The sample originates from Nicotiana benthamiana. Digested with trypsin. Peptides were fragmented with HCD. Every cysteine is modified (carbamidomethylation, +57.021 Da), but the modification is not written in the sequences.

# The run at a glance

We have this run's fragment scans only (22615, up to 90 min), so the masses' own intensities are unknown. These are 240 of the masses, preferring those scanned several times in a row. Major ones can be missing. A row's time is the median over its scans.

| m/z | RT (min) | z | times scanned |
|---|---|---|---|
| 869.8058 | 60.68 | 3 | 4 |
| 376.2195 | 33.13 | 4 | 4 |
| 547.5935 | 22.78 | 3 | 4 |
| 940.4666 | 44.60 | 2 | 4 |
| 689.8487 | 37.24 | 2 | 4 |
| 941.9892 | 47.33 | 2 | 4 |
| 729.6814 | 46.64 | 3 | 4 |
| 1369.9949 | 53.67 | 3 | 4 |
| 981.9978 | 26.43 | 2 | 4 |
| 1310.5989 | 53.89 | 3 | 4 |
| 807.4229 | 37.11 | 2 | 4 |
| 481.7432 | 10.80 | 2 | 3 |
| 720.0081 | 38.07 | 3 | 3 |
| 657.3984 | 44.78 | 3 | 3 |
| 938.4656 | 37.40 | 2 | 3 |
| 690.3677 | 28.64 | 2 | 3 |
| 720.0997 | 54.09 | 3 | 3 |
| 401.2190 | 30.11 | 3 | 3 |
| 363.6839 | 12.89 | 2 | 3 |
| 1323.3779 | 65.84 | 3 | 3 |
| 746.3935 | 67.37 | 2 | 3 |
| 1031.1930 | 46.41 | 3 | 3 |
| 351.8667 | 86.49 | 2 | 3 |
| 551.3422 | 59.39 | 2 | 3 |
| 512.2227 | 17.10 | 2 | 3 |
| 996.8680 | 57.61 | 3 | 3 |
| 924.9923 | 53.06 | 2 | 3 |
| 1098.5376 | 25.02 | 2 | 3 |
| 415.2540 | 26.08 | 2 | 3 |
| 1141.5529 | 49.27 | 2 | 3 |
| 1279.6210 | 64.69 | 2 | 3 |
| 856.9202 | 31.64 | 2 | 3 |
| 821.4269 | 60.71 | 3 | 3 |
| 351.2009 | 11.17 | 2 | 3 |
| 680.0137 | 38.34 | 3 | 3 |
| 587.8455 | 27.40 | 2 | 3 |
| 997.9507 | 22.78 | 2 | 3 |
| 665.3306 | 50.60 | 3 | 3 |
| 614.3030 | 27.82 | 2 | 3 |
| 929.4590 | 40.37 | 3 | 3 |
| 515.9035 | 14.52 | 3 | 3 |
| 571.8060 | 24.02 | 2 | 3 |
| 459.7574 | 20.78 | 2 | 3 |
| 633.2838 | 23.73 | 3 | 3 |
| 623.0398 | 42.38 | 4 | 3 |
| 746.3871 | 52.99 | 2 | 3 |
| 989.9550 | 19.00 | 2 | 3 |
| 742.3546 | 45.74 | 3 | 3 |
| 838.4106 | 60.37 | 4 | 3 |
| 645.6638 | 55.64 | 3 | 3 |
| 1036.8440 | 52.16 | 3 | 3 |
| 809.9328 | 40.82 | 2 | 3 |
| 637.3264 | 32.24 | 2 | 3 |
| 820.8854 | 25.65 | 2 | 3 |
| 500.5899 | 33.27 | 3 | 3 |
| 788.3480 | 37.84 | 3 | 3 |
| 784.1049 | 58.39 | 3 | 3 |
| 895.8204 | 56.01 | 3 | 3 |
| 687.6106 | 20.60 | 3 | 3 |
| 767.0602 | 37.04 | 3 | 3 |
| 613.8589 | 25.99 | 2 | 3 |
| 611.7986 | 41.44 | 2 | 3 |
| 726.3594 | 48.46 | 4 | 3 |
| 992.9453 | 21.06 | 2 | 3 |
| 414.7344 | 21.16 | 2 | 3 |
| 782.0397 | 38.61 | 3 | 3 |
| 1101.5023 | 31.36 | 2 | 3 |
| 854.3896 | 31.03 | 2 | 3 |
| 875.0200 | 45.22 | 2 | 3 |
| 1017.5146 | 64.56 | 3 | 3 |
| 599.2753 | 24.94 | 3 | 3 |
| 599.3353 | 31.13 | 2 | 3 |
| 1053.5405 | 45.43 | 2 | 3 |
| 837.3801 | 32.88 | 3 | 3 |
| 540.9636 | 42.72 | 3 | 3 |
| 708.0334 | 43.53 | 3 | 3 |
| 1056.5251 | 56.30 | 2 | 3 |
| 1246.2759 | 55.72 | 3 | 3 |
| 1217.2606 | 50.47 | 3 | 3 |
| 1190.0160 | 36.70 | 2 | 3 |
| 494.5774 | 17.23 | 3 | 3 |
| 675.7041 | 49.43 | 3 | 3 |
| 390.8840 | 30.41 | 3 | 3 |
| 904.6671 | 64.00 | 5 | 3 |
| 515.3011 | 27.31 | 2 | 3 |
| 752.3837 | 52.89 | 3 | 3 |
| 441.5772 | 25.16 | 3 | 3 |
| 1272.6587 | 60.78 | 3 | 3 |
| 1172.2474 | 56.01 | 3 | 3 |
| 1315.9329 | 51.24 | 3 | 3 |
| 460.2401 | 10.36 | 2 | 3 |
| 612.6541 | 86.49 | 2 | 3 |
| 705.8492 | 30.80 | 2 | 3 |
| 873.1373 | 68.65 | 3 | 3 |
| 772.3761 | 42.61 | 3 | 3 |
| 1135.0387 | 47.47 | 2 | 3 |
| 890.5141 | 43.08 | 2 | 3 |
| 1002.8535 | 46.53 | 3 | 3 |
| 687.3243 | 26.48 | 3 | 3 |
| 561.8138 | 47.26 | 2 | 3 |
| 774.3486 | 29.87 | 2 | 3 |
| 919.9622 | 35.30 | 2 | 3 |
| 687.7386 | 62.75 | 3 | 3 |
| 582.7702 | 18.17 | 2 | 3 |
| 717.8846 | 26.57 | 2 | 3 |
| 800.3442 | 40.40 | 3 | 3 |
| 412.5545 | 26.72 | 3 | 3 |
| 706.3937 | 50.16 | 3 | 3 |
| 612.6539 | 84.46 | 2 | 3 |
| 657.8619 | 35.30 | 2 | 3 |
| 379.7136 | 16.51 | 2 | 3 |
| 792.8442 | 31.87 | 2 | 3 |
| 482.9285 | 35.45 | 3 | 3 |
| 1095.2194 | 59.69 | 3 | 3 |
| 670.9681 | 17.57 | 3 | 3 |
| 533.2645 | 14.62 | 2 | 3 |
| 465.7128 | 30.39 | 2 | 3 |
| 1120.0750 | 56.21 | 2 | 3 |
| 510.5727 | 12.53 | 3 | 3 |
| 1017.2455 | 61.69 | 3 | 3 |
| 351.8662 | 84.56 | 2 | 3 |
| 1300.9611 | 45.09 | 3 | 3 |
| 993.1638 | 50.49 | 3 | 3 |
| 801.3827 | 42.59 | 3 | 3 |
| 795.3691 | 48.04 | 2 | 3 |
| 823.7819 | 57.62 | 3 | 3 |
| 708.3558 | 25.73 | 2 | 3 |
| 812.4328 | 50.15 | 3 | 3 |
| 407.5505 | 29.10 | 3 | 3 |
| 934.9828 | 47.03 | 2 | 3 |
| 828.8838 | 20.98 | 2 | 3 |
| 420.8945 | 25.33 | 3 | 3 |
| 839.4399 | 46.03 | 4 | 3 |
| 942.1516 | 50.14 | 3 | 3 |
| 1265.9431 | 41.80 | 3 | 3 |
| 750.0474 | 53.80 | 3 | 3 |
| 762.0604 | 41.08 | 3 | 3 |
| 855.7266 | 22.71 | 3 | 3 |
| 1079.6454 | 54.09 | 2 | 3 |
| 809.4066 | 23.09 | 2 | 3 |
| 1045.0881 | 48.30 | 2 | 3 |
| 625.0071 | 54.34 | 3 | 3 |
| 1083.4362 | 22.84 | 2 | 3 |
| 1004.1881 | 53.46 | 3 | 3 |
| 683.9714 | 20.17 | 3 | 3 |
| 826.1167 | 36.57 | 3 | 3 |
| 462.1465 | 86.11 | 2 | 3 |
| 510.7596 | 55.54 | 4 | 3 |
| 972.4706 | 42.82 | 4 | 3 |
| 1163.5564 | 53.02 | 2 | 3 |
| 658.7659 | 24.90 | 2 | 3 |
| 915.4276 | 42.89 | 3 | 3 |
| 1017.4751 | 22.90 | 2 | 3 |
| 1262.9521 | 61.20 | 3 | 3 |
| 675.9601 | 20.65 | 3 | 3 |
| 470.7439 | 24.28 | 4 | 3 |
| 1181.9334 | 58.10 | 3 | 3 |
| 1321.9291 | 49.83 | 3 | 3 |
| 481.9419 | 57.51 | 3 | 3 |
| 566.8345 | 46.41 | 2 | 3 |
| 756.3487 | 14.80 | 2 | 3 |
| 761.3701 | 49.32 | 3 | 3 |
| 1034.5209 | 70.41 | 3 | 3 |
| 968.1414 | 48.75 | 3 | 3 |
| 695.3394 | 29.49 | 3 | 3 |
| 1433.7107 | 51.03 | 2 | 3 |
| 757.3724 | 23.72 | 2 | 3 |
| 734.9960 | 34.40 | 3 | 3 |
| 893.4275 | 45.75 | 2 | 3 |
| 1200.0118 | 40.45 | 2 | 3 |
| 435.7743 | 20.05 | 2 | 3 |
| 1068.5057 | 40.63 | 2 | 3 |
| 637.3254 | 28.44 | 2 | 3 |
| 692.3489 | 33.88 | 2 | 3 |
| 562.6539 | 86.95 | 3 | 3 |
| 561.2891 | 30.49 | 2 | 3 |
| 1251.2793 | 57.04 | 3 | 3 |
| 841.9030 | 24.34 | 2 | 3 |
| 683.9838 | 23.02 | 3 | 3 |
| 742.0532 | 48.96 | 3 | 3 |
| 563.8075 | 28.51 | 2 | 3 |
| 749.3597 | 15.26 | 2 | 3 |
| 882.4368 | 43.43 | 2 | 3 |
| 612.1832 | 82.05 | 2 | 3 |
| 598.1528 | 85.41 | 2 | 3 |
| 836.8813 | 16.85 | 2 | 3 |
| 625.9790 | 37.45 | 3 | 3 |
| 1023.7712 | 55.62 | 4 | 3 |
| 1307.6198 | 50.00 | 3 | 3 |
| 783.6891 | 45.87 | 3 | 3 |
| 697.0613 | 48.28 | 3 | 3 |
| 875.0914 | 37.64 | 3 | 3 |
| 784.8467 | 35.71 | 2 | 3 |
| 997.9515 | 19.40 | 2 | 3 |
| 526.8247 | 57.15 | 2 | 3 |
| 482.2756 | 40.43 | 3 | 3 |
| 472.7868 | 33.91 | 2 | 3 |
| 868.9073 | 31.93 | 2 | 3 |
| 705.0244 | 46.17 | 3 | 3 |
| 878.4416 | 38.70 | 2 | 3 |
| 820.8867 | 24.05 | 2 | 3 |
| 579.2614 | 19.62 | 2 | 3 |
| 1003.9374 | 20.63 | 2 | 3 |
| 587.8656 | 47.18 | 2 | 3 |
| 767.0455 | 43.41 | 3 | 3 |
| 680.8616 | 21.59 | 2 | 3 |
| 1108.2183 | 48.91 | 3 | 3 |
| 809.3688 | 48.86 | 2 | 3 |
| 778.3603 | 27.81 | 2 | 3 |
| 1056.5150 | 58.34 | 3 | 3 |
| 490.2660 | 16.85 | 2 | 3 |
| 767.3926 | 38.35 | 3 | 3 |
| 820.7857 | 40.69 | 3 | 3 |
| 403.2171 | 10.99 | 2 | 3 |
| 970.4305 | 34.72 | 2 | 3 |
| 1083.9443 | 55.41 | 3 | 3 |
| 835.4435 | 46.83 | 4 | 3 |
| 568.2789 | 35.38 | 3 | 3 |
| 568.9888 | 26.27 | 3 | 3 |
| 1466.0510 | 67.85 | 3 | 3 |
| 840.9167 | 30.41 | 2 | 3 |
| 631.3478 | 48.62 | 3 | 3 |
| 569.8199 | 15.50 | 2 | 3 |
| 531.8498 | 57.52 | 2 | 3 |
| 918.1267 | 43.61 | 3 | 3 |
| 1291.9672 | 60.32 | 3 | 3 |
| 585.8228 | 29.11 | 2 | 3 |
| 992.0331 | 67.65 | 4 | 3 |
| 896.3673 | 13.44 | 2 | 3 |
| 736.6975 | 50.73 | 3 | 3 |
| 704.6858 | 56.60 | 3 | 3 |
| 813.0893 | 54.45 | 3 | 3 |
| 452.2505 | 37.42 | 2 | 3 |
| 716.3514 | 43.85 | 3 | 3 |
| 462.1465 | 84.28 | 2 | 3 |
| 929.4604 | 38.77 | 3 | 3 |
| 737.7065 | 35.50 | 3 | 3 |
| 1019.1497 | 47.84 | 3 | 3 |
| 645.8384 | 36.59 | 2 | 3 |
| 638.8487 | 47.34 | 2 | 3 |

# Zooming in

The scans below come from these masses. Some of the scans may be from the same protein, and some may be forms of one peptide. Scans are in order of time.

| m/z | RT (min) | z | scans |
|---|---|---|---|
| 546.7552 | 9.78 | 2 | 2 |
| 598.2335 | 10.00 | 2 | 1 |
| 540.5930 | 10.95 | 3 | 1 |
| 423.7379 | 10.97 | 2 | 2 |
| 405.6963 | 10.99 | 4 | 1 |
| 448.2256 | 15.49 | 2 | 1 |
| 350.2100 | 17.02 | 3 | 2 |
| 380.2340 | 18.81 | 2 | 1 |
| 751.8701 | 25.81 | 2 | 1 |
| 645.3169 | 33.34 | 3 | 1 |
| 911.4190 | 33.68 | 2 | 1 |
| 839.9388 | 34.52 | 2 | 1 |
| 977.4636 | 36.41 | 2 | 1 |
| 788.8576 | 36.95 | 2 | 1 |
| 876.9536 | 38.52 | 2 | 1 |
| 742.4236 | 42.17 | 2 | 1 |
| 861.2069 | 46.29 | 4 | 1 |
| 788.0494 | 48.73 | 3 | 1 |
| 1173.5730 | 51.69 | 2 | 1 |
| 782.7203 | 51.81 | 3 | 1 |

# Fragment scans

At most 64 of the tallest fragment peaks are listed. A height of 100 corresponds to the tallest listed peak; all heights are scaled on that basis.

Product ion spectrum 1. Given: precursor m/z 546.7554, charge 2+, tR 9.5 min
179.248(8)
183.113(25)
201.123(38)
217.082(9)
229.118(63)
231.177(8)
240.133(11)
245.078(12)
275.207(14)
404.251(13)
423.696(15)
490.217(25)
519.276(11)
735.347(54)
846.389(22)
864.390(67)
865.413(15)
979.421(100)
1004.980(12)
Interpreted peaks: a2 (201.123), ES internal (217.082), b2 (229.118), DE internal (245.078), y2 (275.207), y3 (404.251), y7-18(2+) (423.696), y8(2+) (490.217), y4 (519.276), y6 (735.347), y7-18 (846.389), y7 (864.390), y8 (979.421)
Interpretation: LDESEDEKK
Probability: 99%
From: Heat shock cognate protein 80-like (LOC104215281, A0A1U7VN87, Nicotiana sylvestris)

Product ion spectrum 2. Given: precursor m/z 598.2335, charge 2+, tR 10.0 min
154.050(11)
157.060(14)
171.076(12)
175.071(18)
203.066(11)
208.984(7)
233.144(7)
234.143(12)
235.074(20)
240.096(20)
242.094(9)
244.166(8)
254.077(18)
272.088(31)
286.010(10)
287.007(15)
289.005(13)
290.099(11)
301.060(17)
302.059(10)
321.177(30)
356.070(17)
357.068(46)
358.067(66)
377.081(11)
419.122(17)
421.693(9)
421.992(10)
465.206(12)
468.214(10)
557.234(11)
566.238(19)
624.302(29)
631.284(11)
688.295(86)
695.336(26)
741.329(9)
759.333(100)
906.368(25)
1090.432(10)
Interpreted peaks: a2 (175.071), b2 (203.066), y2 (234.143), SM[Oxidation] internal (235.074), b3-18 (272.088), b3 (290.099), y3 (321.177), b4-18 (419.122), y4 (468.214), p-64(2+) (566.238), y6-64 (624.302), y5 (631.284), y6 (688.295), y7-64 (695.336), y7-18 (741.329), y7 (759.333), y8 (906.368)
Interpretation: DSSM[Oxidation]AGYM[Oxidation]SSK
Probability: 99%
From: Heat shock cognate protein 80-like (LOC104215281, A0A1U7VN87, Nicotiana sylvestris)

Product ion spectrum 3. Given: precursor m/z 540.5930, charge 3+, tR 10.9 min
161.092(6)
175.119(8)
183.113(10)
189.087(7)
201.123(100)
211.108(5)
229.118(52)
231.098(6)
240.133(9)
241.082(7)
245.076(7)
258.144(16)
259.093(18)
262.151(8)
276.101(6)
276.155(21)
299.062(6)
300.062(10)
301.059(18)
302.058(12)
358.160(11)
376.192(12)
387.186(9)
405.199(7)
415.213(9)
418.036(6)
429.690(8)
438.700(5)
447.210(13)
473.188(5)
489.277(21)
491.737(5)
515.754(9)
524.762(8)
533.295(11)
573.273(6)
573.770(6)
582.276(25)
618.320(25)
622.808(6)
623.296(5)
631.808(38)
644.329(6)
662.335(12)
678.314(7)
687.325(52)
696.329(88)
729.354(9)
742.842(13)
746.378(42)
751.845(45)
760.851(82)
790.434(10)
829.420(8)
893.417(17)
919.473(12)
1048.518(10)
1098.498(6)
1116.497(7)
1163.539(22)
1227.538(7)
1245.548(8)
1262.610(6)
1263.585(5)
Interpreted peaks: a2 (201.123), b2-18 (211.108), b2 (229.118), EE-28 internal (231.098), EE-18 internal (241.082), DE internal (245.076), y2-18 (258.144), EE internal (259.093), y2 (276.155), b3 (358.160), y3-18 (387.186), y3 (405.199), EEVD internal (473.188), y8-18(2+) (515.754), y8(2+) (524.762), y4 (533.295), y9-18(2+) (573.273), y9-18(2+) M+1 (573.770), y9(2+) (582.276), y10-18(2+) (622.808), y10-17(2+) (623.296), y10(2+) (631.808), y5-18 (644.329), y5 (662.335), y11-18(2+) (687.325), y11(2+) (696.329), y12-18(2+) (751.845), y12(2+) (760.851), y6 (790.434), y7 (919.473), y8 (1048.518), y9 (1163.539), y10 (1262.610)
Interpretation: VEEVDEEKEKEEK
Probability: 99%
From: Heat shock cognate protein 80-like (LOC104215281, A0A1U7VN87, Nicotiana sylvestris)

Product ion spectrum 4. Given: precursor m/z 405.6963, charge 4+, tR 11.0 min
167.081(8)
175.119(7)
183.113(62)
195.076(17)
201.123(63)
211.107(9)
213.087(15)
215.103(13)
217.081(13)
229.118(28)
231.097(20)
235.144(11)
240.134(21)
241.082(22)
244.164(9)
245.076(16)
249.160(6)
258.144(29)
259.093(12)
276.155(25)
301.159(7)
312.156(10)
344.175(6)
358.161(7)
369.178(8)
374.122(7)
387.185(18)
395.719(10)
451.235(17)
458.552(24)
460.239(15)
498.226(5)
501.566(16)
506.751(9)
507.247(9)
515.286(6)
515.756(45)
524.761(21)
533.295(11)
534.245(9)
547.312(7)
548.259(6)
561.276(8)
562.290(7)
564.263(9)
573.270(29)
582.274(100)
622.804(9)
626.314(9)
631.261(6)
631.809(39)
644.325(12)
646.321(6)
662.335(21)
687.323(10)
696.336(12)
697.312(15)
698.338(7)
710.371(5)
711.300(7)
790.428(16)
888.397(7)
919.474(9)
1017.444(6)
The same neutral mass as scan 3, at another charge and at about the same time. The peaks in common include scan 3's y4, y5, y6, y7, y8(2+), y9(2+), y10(2+) and y11(2+).
Interpreted peaks: a2 (201.123), b2-18 (211.107), VD internal (215.103), DE-28 internal (217.081), b2 (229.118), EE-28 internal (231.097), EE-18 internal (241.082), DE internal (245.076), y2-18 (258.144), EE internal (259.093), y2 (276.155), b3 (358.161), DEE internal (374.122), y3-18 (387.185), y6(2+) (395.719), y7-18(2+) (451.235), y7(2+) (460.239), y4-18 (515.286), y8-18(2+) (515.756), y8(2+) (524.761), y4 (533.295), y9-18(2+) (573.270), y9(2+) (582.274), y10-18(2+) (622.804), y10(2+) (631.809), y5-18 (644.325), y5 (662.335), y11-18(2+) (687.323), y11(2+) (696.336), y6 (790.428), y7 (919.474)
Interpretation: VEEVDEEKEKEEK
Probability: 99%
From: Heat shock cognate protein 80-like (LOC104215281, A0A1U7VN87, Nicotiana sylvestris)

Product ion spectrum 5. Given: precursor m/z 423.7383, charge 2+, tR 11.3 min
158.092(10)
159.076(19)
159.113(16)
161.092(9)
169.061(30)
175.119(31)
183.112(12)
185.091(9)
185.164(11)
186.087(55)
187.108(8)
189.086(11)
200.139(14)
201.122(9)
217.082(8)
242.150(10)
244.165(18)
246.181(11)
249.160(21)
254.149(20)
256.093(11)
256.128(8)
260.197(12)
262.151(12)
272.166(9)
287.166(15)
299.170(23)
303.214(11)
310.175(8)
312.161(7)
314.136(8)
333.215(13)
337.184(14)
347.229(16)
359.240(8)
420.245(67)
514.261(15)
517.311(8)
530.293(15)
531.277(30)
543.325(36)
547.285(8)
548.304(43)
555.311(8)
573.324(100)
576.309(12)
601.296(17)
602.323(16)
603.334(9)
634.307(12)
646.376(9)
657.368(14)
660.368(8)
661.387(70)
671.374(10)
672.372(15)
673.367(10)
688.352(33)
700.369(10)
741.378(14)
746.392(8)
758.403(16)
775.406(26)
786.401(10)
Interpreted peaks: a2 (158.092), b2-17 (169.061), b2 (186.087), y2 (246.181), b3 (299.170), y3 (333.215), y4 (420.245), b5 (514.261), y5-18 (530.293), y5-17 (531.277), y5 (548.304), b6 (601.296), y6 (661.387), a7 (672.372), b7 (700.369), y7-17 (758.403)
Interpretation: ANLQSSVK
Probability: 99%
From: Glyoxysomal fatty acid beta-oxidation multifunctional protein MFP-a (LOC104220198, A0A1U7VWJ8, Nicotiana sylvestris)

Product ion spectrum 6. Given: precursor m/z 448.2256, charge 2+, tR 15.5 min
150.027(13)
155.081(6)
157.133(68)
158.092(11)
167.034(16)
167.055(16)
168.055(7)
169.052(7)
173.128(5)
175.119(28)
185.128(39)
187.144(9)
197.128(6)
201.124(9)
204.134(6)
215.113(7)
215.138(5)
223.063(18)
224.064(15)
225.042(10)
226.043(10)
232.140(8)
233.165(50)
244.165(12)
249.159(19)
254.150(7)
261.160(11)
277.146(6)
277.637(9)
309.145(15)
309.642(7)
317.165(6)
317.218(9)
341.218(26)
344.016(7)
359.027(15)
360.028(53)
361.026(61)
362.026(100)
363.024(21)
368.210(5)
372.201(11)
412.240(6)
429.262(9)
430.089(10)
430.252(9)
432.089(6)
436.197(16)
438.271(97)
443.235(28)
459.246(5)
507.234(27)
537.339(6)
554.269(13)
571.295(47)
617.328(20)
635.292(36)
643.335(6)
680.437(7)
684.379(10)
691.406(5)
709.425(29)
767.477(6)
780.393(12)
Interpreted peaks: y1-17 (158.092), y1 (175.119), y2-17 (215.113), y2 (232.140), a2 (233.165), b2 (261.160), y4-64 (372.201), y4 (436.197), y5-64 (443.235), y5 (507.234), y6-64 (571.295), y6 (635.292), y7-64 (684.379)
Interpretation: FLQAGM[Oxidation]GR
Probability: 99%
From: Glyoxysomal fatty acid beta-oxidation multifunctional protein MFP-a (LOC104220198, A0A1U7VWJ8, Nicotiana sylvestris)
Probable second peptide in the scan: ALATVPPPK (2+), giving b2 (185.128), y2 (244.165), y3 (341.218), y4 (438.271), y5 (537.339), y7 (709.425)

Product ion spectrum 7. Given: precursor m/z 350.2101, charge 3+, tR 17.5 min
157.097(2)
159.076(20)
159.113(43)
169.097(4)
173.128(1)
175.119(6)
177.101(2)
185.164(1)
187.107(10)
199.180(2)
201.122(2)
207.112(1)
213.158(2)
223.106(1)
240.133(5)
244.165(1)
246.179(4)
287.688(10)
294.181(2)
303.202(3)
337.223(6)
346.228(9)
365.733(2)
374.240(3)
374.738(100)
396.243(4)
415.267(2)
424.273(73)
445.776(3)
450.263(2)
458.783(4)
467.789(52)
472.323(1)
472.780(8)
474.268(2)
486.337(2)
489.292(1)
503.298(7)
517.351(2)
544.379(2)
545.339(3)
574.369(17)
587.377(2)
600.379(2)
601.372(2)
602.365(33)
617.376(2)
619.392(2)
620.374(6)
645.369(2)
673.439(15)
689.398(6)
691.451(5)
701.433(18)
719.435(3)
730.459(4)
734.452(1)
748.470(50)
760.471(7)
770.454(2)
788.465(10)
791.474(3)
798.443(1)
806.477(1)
Interpreted peaks: y1 (175.119), y5 (602.365), y6 (701.433), y7-18 (770.454), y7 (788.465)
Interpretation: FLSVIGEKR
Probability: 70%

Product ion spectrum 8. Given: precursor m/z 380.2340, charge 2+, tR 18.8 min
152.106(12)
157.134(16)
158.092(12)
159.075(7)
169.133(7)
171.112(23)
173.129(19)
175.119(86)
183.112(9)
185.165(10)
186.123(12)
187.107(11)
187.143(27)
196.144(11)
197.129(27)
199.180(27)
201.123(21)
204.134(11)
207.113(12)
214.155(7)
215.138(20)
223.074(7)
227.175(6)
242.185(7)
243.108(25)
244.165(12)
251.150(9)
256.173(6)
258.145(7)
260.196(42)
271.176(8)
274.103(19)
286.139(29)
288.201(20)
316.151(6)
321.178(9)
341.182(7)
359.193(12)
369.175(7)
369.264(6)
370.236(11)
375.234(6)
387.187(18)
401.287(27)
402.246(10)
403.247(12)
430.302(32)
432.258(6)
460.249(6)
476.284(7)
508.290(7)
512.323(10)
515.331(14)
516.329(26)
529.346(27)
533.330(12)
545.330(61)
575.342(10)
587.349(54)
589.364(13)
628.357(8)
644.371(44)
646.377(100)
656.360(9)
Interpreted peaks: b2 (171.112), y2-18 (242.185), b3 (258.145), y2 (260.196), a4 (359.193), b4-18 (369.175), b4 (387.187), y6 (646.377)
Interpretation: LGSELIK
Probability: 55%
From: CCR4-NOT transcription complex subunit 1 isoform X1 (LOC104226614, A0A1U7WQH5, Nicotiana sylvestris), if the peptide is right

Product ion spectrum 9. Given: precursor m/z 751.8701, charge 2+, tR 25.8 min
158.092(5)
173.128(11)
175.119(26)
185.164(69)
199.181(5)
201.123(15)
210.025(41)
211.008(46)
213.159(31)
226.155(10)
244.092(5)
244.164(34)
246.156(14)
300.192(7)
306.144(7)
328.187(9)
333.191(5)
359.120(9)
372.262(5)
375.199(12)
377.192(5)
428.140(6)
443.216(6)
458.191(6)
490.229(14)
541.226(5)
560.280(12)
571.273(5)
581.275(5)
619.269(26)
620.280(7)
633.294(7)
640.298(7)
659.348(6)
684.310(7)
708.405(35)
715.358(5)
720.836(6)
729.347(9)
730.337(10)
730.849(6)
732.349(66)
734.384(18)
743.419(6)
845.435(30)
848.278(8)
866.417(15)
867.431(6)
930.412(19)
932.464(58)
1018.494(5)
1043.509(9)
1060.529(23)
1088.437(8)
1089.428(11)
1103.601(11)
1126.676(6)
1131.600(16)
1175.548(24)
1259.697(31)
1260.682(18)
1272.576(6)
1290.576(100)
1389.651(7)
Interpreted peaks: y1-17 (158.092), SI-28 internal (173.128), y1 (175.119), a2 (185.164), SI internal (201.123), b2 (213.159), DQ internal (244.092), y2 (246.156), a3 (300.192), b3 (328.187), DDQ internal (359.120), y3 (375.199), b4 (443.216), VDDQ internal (458.191), y4 (490.229), b5 (571.273), y5 (619.269), b6-18 (640.298), y6 (732.349), y7 (845.435), y8 (932.464), y9-17 (1043.509), y9 (1060.529), y10 (1175.548), y11-18 (1272.576), y11 (1290.576), y12 (1389.651)
Interpretation: IVDDQSILEDEAR
Probability: 99%
From: fructokinase (LOC104235420, A0A1U7XLW1, Nicotiana sylvestris)

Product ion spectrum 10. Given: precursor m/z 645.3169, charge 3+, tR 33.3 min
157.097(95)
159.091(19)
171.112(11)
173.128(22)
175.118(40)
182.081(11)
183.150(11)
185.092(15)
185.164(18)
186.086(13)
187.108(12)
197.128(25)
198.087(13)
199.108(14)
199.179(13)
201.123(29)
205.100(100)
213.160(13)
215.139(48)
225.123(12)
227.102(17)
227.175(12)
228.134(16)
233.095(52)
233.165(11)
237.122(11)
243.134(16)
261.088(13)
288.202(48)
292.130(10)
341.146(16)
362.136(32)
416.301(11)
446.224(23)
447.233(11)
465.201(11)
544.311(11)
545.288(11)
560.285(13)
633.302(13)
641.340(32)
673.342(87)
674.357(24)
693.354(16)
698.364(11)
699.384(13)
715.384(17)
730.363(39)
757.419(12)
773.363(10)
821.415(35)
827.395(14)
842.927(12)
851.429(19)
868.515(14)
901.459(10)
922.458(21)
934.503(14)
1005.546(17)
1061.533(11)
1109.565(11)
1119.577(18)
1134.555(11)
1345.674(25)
Interpreted peaks: a2 (205.100), b2 (233.095), NPE internal (341.146), b3 (362.136), y3 (416.301), y9(2+) (560.285), y11-64(2+) (641.340), y11(2+) (673.342), y12-64(2+) (698.364), y12(2+) (730.363), y6-64 (757.419), y6 (821.415), y14(2+) (851.429), y7 (934.503), y8 (1005.546), y9 (1119.577), y11 (1345.674)
Interpretation: TMEINPENAIM[Oxidation]EELRK
Probability: 99%
From: Heat shock cognate protein 80-like (LOC104215281, A0A1U7VN87, Nicotiana sylvestris)

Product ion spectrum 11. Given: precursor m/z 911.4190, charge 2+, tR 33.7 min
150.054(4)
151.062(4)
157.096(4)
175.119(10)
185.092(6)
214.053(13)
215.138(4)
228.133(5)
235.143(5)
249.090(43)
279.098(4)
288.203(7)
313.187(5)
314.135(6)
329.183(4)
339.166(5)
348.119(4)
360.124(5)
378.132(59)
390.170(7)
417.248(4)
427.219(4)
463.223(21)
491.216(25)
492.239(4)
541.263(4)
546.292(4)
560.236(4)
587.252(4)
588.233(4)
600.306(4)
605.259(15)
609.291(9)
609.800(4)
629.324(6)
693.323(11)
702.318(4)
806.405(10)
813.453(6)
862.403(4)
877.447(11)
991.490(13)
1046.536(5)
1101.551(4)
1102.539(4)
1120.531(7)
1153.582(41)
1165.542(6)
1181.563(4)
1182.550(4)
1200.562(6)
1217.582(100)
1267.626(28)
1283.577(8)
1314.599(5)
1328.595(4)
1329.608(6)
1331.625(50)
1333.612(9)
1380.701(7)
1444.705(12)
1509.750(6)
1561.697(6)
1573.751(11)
Interpreted peaks: y1 (175.119), b2-64 (185.092), IN internal (228.133), b2 (249.090), y2 (288.203), b3-64 (314.135), b3-18 (360.124), b3 (378.132), M[Oxidation]EI internal (390.170), y3 (417.248), b4-64 (427.219), a4 (463.223), b4 (491.216), b5-64 (541.263), y4 (546.292), b5-18 (587.252), b5-17 (588.233), b5 (605.259), y10(2+) (609.291), y5-64 (629.324), y5 (693.323), b6 (702.318), y6 (806.405), y7 (877.447), y8 (991.490), y9 (1120.531), y10-64 (1153.582), y10-17 (1200.562), y10 (1217.582), y11-64 (1267.626), y11-17 (1314.599), y11 (1331.625), y12-64 (1380.701), y12 (1444.705), y13-64 (1509.750), y13 (1573.751)
Interpretation: TM[Oxidation]EINPENAIM[Oxidation]EELR
Probability: 99%
From: Heat shock cognate protein 80-like (LOC104215281, A0A1U7VN87, Nicotiana sylvestris)

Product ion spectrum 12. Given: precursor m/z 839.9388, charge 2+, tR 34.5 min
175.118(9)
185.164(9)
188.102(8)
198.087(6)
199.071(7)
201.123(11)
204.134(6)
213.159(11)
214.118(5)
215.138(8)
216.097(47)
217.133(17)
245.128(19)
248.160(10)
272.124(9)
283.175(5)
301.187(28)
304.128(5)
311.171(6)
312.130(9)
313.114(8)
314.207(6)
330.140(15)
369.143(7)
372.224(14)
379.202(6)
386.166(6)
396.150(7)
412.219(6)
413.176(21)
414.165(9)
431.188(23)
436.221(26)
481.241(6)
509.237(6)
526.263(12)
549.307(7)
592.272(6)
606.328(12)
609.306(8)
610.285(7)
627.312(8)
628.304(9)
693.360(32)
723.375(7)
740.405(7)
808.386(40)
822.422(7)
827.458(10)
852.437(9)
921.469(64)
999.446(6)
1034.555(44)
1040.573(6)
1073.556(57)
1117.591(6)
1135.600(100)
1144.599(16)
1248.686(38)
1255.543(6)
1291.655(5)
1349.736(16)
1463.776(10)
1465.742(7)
Interpreted peaks: a2 (188.102), b2-18 (198.087), b2-17 (199.071), TL internal (215.138), b2 (216.097), y2 (248.160), b3-18 (312.130), b3-17 (313.114), b3 (330.140), y3 (379.202), b4-18 (413.176), b4-17 (414.165), b4 (431.188), y4 (436.221), b5-18 (526.263), y5 (549.307), y6 (606.328), b6-18 (627.312), y7 (693.360), y8 (808.386), y9 (921.469), y10 (1034.555), b10 (1073.556), y11-18 (1117.591), y11 (1135.600), y12 (1248.686), y13 (1349.736), y14 (1463.776)
Interpretation: TNNTLTIIDSGIGMTK
Probability: 99%
From: Heat shock cognate protein 80-like (LOC104215281, A0A1U7VN87, Nicotiana sylvestris)

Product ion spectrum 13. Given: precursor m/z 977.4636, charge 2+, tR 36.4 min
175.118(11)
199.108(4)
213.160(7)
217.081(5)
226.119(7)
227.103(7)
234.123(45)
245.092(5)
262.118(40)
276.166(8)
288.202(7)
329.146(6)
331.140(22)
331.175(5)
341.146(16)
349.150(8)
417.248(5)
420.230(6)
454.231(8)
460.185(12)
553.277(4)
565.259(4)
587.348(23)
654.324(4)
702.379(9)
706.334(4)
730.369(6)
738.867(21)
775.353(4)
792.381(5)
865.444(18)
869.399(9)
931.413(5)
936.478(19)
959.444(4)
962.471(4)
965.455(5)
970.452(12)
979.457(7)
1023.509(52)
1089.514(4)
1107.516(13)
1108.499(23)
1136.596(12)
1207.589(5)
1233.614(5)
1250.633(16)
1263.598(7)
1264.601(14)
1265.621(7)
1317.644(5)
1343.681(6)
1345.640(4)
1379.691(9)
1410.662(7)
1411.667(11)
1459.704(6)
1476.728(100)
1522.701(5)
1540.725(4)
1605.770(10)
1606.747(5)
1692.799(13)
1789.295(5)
Interpreted peaks: y1 (175.118), EP-28 internal (199.108), SE internal (217.081), EP internal (227.103), a2 (234.123), b2-17 (245.092), b2 (262.118), y2 (288.202), b3-18 (331.140), PEN internal (341.146), b3 (349.150), y3 (417.248), PENL internal (454.231), b4-18 (460.185), y5 (587.348), y6 (702.379), y13(2+) (738.867), y7 (865.444), b8 (931.413), y8 (936.478), y9 (1023.509), y10 (1136.596), y11-17 (1233.614), y11 (1250.633), y12 (1379.691), y13-17 (1459.704), y13 (1476.728), y14 (1605.770), y15 (1692.799)
Interpretation: NFSEPENLSAYDGLELR
Probability: 99%
From: Uncharacterized protein LOC104231828 isoform X1 (LOC104231828, A0A1U7X8D2, Nicotiana sylvestris)

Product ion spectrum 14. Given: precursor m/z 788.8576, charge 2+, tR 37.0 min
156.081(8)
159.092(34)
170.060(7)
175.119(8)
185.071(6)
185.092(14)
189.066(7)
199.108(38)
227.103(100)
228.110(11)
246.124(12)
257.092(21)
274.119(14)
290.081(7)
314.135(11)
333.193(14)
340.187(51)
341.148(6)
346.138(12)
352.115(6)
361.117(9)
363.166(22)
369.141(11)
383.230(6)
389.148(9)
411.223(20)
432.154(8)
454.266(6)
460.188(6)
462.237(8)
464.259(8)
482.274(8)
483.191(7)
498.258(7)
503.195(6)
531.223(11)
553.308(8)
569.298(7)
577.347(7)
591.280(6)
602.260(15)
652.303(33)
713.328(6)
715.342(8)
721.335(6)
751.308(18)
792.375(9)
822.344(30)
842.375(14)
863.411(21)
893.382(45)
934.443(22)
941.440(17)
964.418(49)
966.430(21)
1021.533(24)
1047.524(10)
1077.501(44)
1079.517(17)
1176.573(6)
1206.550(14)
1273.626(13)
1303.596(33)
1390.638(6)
Interpreted peaks: immonium W (159.092), a2 (246.124), b2 (274.119), SPE internal (314.135), y2 (333.193), PEL internal (340.187), ACE internal (361.117), PELA internal (411.223), AACE internal (432.154), y3 (462.237), y4 (591.280), y11(2+) (652.303), y5 (751.308), y6 (822.344), y7 (893.382), y8 (964.418), y9 (1077.501), y10 (1206.550), y11 (1303.596), y12 (1390.638)
Interpretation: WSPELAAACEEWK
Probability: 75%

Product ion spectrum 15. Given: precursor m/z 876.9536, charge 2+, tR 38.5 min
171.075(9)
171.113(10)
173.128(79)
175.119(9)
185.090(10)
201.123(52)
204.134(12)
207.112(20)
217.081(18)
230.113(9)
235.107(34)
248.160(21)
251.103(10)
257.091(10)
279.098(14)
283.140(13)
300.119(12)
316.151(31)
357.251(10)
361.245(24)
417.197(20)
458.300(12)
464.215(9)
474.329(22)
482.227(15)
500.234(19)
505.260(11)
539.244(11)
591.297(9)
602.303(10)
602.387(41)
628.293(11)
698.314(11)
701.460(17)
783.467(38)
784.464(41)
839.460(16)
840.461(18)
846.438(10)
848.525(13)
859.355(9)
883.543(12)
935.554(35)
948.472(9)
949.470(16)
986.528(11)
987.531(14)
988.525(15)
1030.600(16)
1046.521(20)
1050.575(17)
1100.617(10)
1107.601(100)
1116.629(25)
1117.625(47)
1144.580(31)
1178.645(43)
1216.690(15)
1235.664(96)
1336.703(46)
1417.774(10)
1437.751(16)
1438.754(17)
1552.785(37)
Interpreted peaks: a2 (173.128), b2 (201.123), SF-28 internal (207.112), DT internal (217.081), TGA internal (230.113), SF internal (235.107), y2 (248.160), b3 (316.151), y3 (361.245), b4 (417.197), y4 (474.329), b5-18 (500.234), y6 (602.387), b7-18 (628.293), y7 (701.460), y8 (848.525), y9 (935.554), y10 (1050.575), y11 (1107.601), y12 (1178.645), y13 (1235.664), y14 (1336.703), y15 (1437.751), y15 M+1 (1438.754), y16 (1552.785)
Interpretation: TVDTTGAGDSFVGALLTK
Probability: 99%
From: fructokinase (LOC104235420, A0A1U7XLW1, Nicotiana sylvestris)

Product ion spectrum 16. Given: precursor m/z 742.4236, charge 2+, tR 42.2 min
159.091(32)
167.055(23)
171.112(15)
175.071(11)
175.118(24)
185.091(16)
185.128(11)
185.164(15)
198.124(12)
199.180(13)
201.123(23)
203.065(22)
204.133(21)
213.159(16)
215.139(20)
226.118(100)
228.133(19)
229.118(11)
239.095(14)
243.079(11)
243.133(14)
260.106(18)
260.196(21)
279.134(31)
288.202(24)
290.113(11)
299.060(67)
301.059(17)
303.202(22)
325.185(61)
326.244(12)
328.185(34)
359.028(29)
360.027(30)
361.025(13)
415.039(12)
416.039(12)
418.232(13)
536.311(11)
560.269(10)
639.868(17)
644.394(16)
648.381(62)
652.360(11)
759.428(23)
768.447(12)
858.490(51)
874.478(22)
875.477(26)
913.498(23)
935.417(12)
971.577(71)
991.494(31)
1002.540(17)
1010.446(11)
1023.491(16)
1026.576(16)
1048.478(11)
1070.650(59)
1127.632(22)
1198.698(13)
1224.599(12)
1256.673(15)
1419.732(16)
Interpreted peaks: y2 (204.133), y3 (303.202), PQV internal (325.185), IVD internal (328.185), y4 (418.232), y12-17(2+) (639.868), y6 (644.394), y12(2+) (648.381), PQVIVD internal (652.360), y7 (759.428), y8 (858.490), y9 (971.577), y10 (1070.650), y11 (1198.698)
Interpretation: TSPQVIVDLLDVGK
Probability: 99%
From: Glyoxysomal fatty acid beta-oxidation multifunctional protein MFP-a (LOC104220198, A0A1U7VWJ8, Nicotiana sylvestris)

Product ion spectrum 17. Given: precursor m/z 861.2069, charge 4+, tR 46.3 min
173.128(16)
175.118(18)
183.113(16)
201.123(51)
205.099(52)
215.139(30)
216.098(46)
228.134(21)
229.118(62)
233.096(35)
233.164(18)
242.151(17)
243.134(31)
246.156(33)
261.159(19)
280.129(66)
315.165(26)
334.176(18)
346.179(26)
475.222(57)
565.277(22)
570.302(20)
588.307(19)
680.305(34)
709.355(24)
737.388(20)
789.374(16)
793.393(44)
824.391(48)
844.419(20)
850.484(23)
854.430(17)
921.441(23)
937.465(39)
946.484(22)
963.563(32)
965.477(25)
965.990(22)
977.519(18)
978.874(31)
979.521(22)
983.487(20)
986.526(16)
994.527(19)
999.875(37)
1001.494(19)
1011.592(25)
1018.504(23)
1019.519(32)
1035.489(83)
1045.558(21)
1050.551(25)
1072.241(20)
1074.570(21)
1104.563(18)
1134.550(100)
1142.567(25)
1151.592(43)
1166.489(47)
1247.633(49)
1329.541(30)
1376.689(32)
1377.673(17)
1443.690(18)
Interpreted peaks: a2 (201.123), GIG internal (228.134), b2 (229.118), SGIG internal (315.165), y7-18(2+) (346.179), y7 (709.355), y8 (824.391), y9 (937.465), y27(3+) (999.875), y10 (1050.551), y20(2+) (1074.570), y11-17 (1134.550), y11 (1151.592), y12-17 (1247.633)
Interpretation: LDSQPELFIHIIPDKTNNTLTIIDSGIGM[Oxidation]TK with an M+1 precursor
Probability: 85%
From: Heat shock cognate protein 80-like (LOC104215281, A0A1U7VN87, Nicotiana sylvestris)

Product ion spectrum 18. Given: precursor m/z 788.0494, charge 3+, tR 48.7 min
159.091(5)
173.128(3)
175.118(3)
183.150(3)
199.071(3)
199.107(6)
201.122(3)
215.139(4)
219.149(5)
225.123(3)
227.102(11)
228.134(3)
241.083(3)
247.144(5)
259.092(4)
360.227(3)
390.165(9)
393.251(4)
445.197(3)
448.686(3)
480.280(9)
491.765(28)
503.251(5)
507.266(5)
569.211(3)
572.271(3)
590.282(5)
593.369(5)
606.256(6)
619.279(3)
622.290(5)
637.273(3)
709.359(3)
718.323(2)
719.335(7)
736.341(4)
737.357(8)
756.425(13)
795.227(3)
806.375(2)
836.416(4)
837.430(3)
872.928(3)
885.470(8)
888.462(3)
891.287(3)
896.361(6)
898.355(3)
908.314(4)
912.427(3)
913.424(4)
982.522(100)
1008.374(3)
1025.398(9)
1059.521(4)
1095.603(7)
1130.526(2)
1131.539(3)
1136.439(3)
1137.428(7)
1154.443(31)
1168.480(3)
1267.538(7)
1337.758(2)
Interpreted peaks: LS-28 internal (173.128), PE-28 internal (199.107), LS internal (201.122), a2 (219.149), PE internal (227.102), EE-18 internal (241.083), b2 (247.144), EE internal (259.092), b3 (360.227), PEY internal (390.165), y3 (393.251), y4 (480.280), y8(2+) (491.765), IPEY internal (503.251), b4 (507.266), PEYLS internal (590.282), y5 (593.369), b5 (622.290), b6-18 (718.323), b6 (736.341), y6 (756.425), y7 (885.470), b7 (896.361), y8 (982.522), b8-17 (1008.374), b8 (1025.398), y9 (1095.603), b9-18 (1136.439), b9-17 (1137.428), b9 (1154.443), b10 (1267.538)
Interpretation: VFIM[Oxidation]DNCEELIPEYLSFVK
Probability: 99%
From: Heat shock cognate protein 80-like (LOC104215281, A0A1U7VN87, Nicotiana sylvestris)

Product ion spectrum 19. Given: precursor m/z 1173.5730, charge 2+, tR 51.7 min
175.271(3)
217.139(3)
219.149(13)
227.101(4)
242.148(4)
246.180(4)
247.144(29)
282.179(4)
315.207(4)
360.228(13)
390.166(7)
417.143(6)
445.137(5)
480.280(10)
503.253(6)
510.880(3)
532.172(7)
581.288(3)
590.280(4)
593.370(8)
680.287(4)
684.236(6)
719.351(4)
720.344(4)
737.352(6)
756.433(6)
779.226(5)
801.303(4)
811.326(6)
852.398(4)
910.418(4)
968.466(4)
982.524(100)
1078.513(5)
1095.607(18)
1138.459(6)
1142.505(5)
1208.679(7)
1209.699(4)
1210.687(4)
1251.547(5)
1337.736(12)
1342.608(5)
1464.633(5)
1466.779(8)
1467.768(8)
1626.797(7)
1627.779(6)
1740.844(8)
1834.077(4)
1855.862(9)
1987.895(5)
Compared with scan 18, this peptide measures about 15.99 Da lighter. The peaks in common include that scan's b2, b3, y4, y5, y6, y8 and y9. Shifted by that mass: scan 18's b6 to 720.344, b9 to 1138.459, b10 to 1251.547.
Interpreted peaks: a2 (219.149), PE internal (227.101), y2 (246.180), b2 (247.144), b3 (360.228), PEY internal (390.166), y4 (480.280), IPEY internal (503.253), PEYLS internal (590.280), y5 (593.370), b6 (720.344), PEYLSF internal (737.352), y6 (756.433), y8 (982.524), y9 (1095.607), b9 (1138.459), y10 (1208.679), b10 (1251.547), y11 (1337.736), y12 (1466.779), y13 (1626.797), y14 (1740.844), y15 (1855.862)
Interpretation: VFIMDNCEELIPEYLSFVK
Probability: 99%
From: Heat shock cognate protein 80-like (LOC104215281, A0A1U7VN87, Nicotiana sylvestris)

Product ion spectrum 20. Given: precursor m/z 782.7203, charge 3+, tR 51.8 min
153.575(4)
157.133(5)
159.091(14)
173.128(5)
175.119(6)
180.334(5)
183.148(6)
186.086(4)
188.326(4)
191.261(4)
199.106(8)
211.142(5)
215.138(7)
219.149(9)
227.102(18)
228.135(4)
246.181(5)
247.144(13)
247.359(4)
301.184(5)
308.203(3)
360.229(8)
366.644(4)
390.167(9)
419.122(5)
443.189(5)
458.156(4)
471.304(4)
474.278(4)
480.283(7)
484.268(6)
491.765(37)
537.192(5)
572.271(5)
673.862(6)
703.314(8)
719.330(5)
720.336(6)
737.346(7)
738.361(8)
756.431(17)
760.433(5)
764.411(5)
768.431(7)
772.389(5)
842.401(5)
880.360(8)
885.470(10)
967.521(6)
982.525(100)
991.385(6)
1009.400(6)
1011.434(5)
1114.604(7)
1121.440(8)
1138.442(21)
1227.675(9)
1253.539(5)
The same neutral mass as scan 19, in a different charge state and at about the same time. Shared peaks include that scan's b2, b3, b6, b9, y2, y4, y6 and y8.
Interpreted peaks: IP-28 internal (183.148), PE-28 internal (199.106), IP internal (211.142), a2 (219.149), PE internal (227.102), y2 (246.181), b2 (247.144), b3 (360.229), PEY internal (390.167), CEE internal (419.122), y4 (480.283), y8(2+) (491.765), b6-17 (703.314), b6 (720.336), PEYLSF internal (737.346), y6 (756.431), b7 (880.360), y7 (885.470), y8 (982.525), b8-18 (991.385), b8 (1009.400), b9-17 (1121.440), b9 (1138.442)
Interpretation: VFIMDNCEELIPEYLSFVK
Probability: 99%
From: Heat shock cognate protein 80-like (LOC104215281, A0A1U7VN87, Nicotiana sylvestris)

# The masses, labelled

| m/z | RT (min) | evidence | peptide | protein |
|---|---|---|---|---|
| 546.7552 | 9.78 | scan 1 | LDESEDEKK | Heat shock cognate protein 80-like (A0A1U7VN87) |
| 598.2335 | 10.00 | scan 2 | DSSM[Oxidation]AGYM[Oxidation]SSK | Heat shock cognate protein 80-like (A0A1U7VN87) |
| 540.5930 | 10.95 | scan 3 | VEEVDEEKEKEEK | Heat shock cognate protein 80-like (A0A1U7VN87) |
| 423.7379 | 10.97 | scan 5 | ANLQSSVK | Glyoxysomal fatty acid beta-oxidation multifunctional protein MFP-a (A0A1U7VWJ8) |
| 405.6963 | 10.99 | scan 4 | VEEVDEEKEKEEK | Heat shock cognate protein 80-like (A0A1U7VN87) |
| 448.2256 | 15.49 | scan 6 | FLQAGM[Oxidation]GR | Glyoxysomal fatty acid beta-oxidation multifunctional protein MFP-a (A0A1U7VWJ8) |
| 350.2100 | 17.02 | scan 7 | FLSVIGEKR (uncertain) | - |
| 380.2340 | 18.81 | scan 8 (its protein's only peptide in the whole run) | LGSELIK (uncertain) | CCR4-NOT transcription complex subunit 1 isoform X1 (A0A1U7WQH5), if the peptide is right (rests on one peptide) |
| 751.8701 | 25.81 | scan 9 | IVDDQSILEDEAR | fructokinase (A0A1U7XLW1) |
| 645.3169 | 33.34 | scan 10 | TMEINPENAIM[Oxidation]EELRK | Heat shock cognate protein 80-like (A0A1U7VN87) |
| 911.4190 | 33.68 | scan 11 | TM[Oxidation]EINPENAIM[Oxidation]EELR | Heat shock cognate protein 80-like (A0A1U7VN87) |
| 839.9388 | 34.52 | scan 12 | TNNTLTIIDSGIGMTK | Heat shock cognate protein 80-like (A0A1U7VN87) |
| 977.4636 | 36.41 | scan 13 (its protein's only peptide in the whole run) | NFSEPENLSAYDGLELR | Uncharacterized protein LOC104231828 isoform X1 (A0A1U7X8D2) (rests on one peptide) |
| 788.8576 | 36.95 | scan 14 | WSPELAAACEEWK (uncertain) | - |
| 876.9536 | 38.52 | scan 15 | TVDTTGAGDSFVGALLTK | fructokinase (A0A1U7XLW1) |
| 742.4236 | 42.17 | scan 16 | TSPQVIVDLLDVGK | Glyoxysomal fatty acid beta-oxidation multifunctional protein MFP-a (A0A1U7VWJ8) |
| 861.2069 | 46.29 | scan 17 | LDSQPELFIHIIPDKTNNTLTIIDSGIGM[Oxidation]TK with an M+1 precursor | Heat shock cognate protein 80-like (A0A1U7VN87) |
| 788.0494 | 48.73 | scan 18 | VFIM[Oxidation]DNCEELIPEYLSFVK | Heat shock cognate protein 80-like (A0A1U7VN87) |
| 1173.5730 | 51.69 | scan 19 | VFIMDNCEELIPEYLSFVK | Heat shock cognate protein 80-like (A0A1U7VN87) |
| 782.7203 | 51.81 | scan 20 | VFIMDNCEELIPEYLSFVK | Heat shock cognate protein 80-like (A0A1U7VN87) |

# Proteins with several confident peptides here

- Scans 1, 2, 3, 4, 10, 11, 12, 17, 18, 19 and 20: 8 peptides of Heat shock cognate protein 80-like (LOC104215281, A0A1U7VN87, Nicotiana sylvestris). These scans cover residues 57-87, 234-246, 339-357, 522-530, 592-602 and 604-619 of its 699 residues.
- Scans 5, 6 and 16: 3 peptides of Glyoxysomal fatty acid beta-oxidation multifunctional protein MFP-a (LOC104220198, A0A1U7VWJ8, Nicotiana sylvestris). These scans cover residues 347-354, 357-364 and 468-481 of its 725 residues.
- Scans 9 and 15: 2 peptides of fructokinase (LOC104235420, A0A1U7XLW1, Nicotiana sylvestris). These scans cover residues 258-288 of its 327 residues.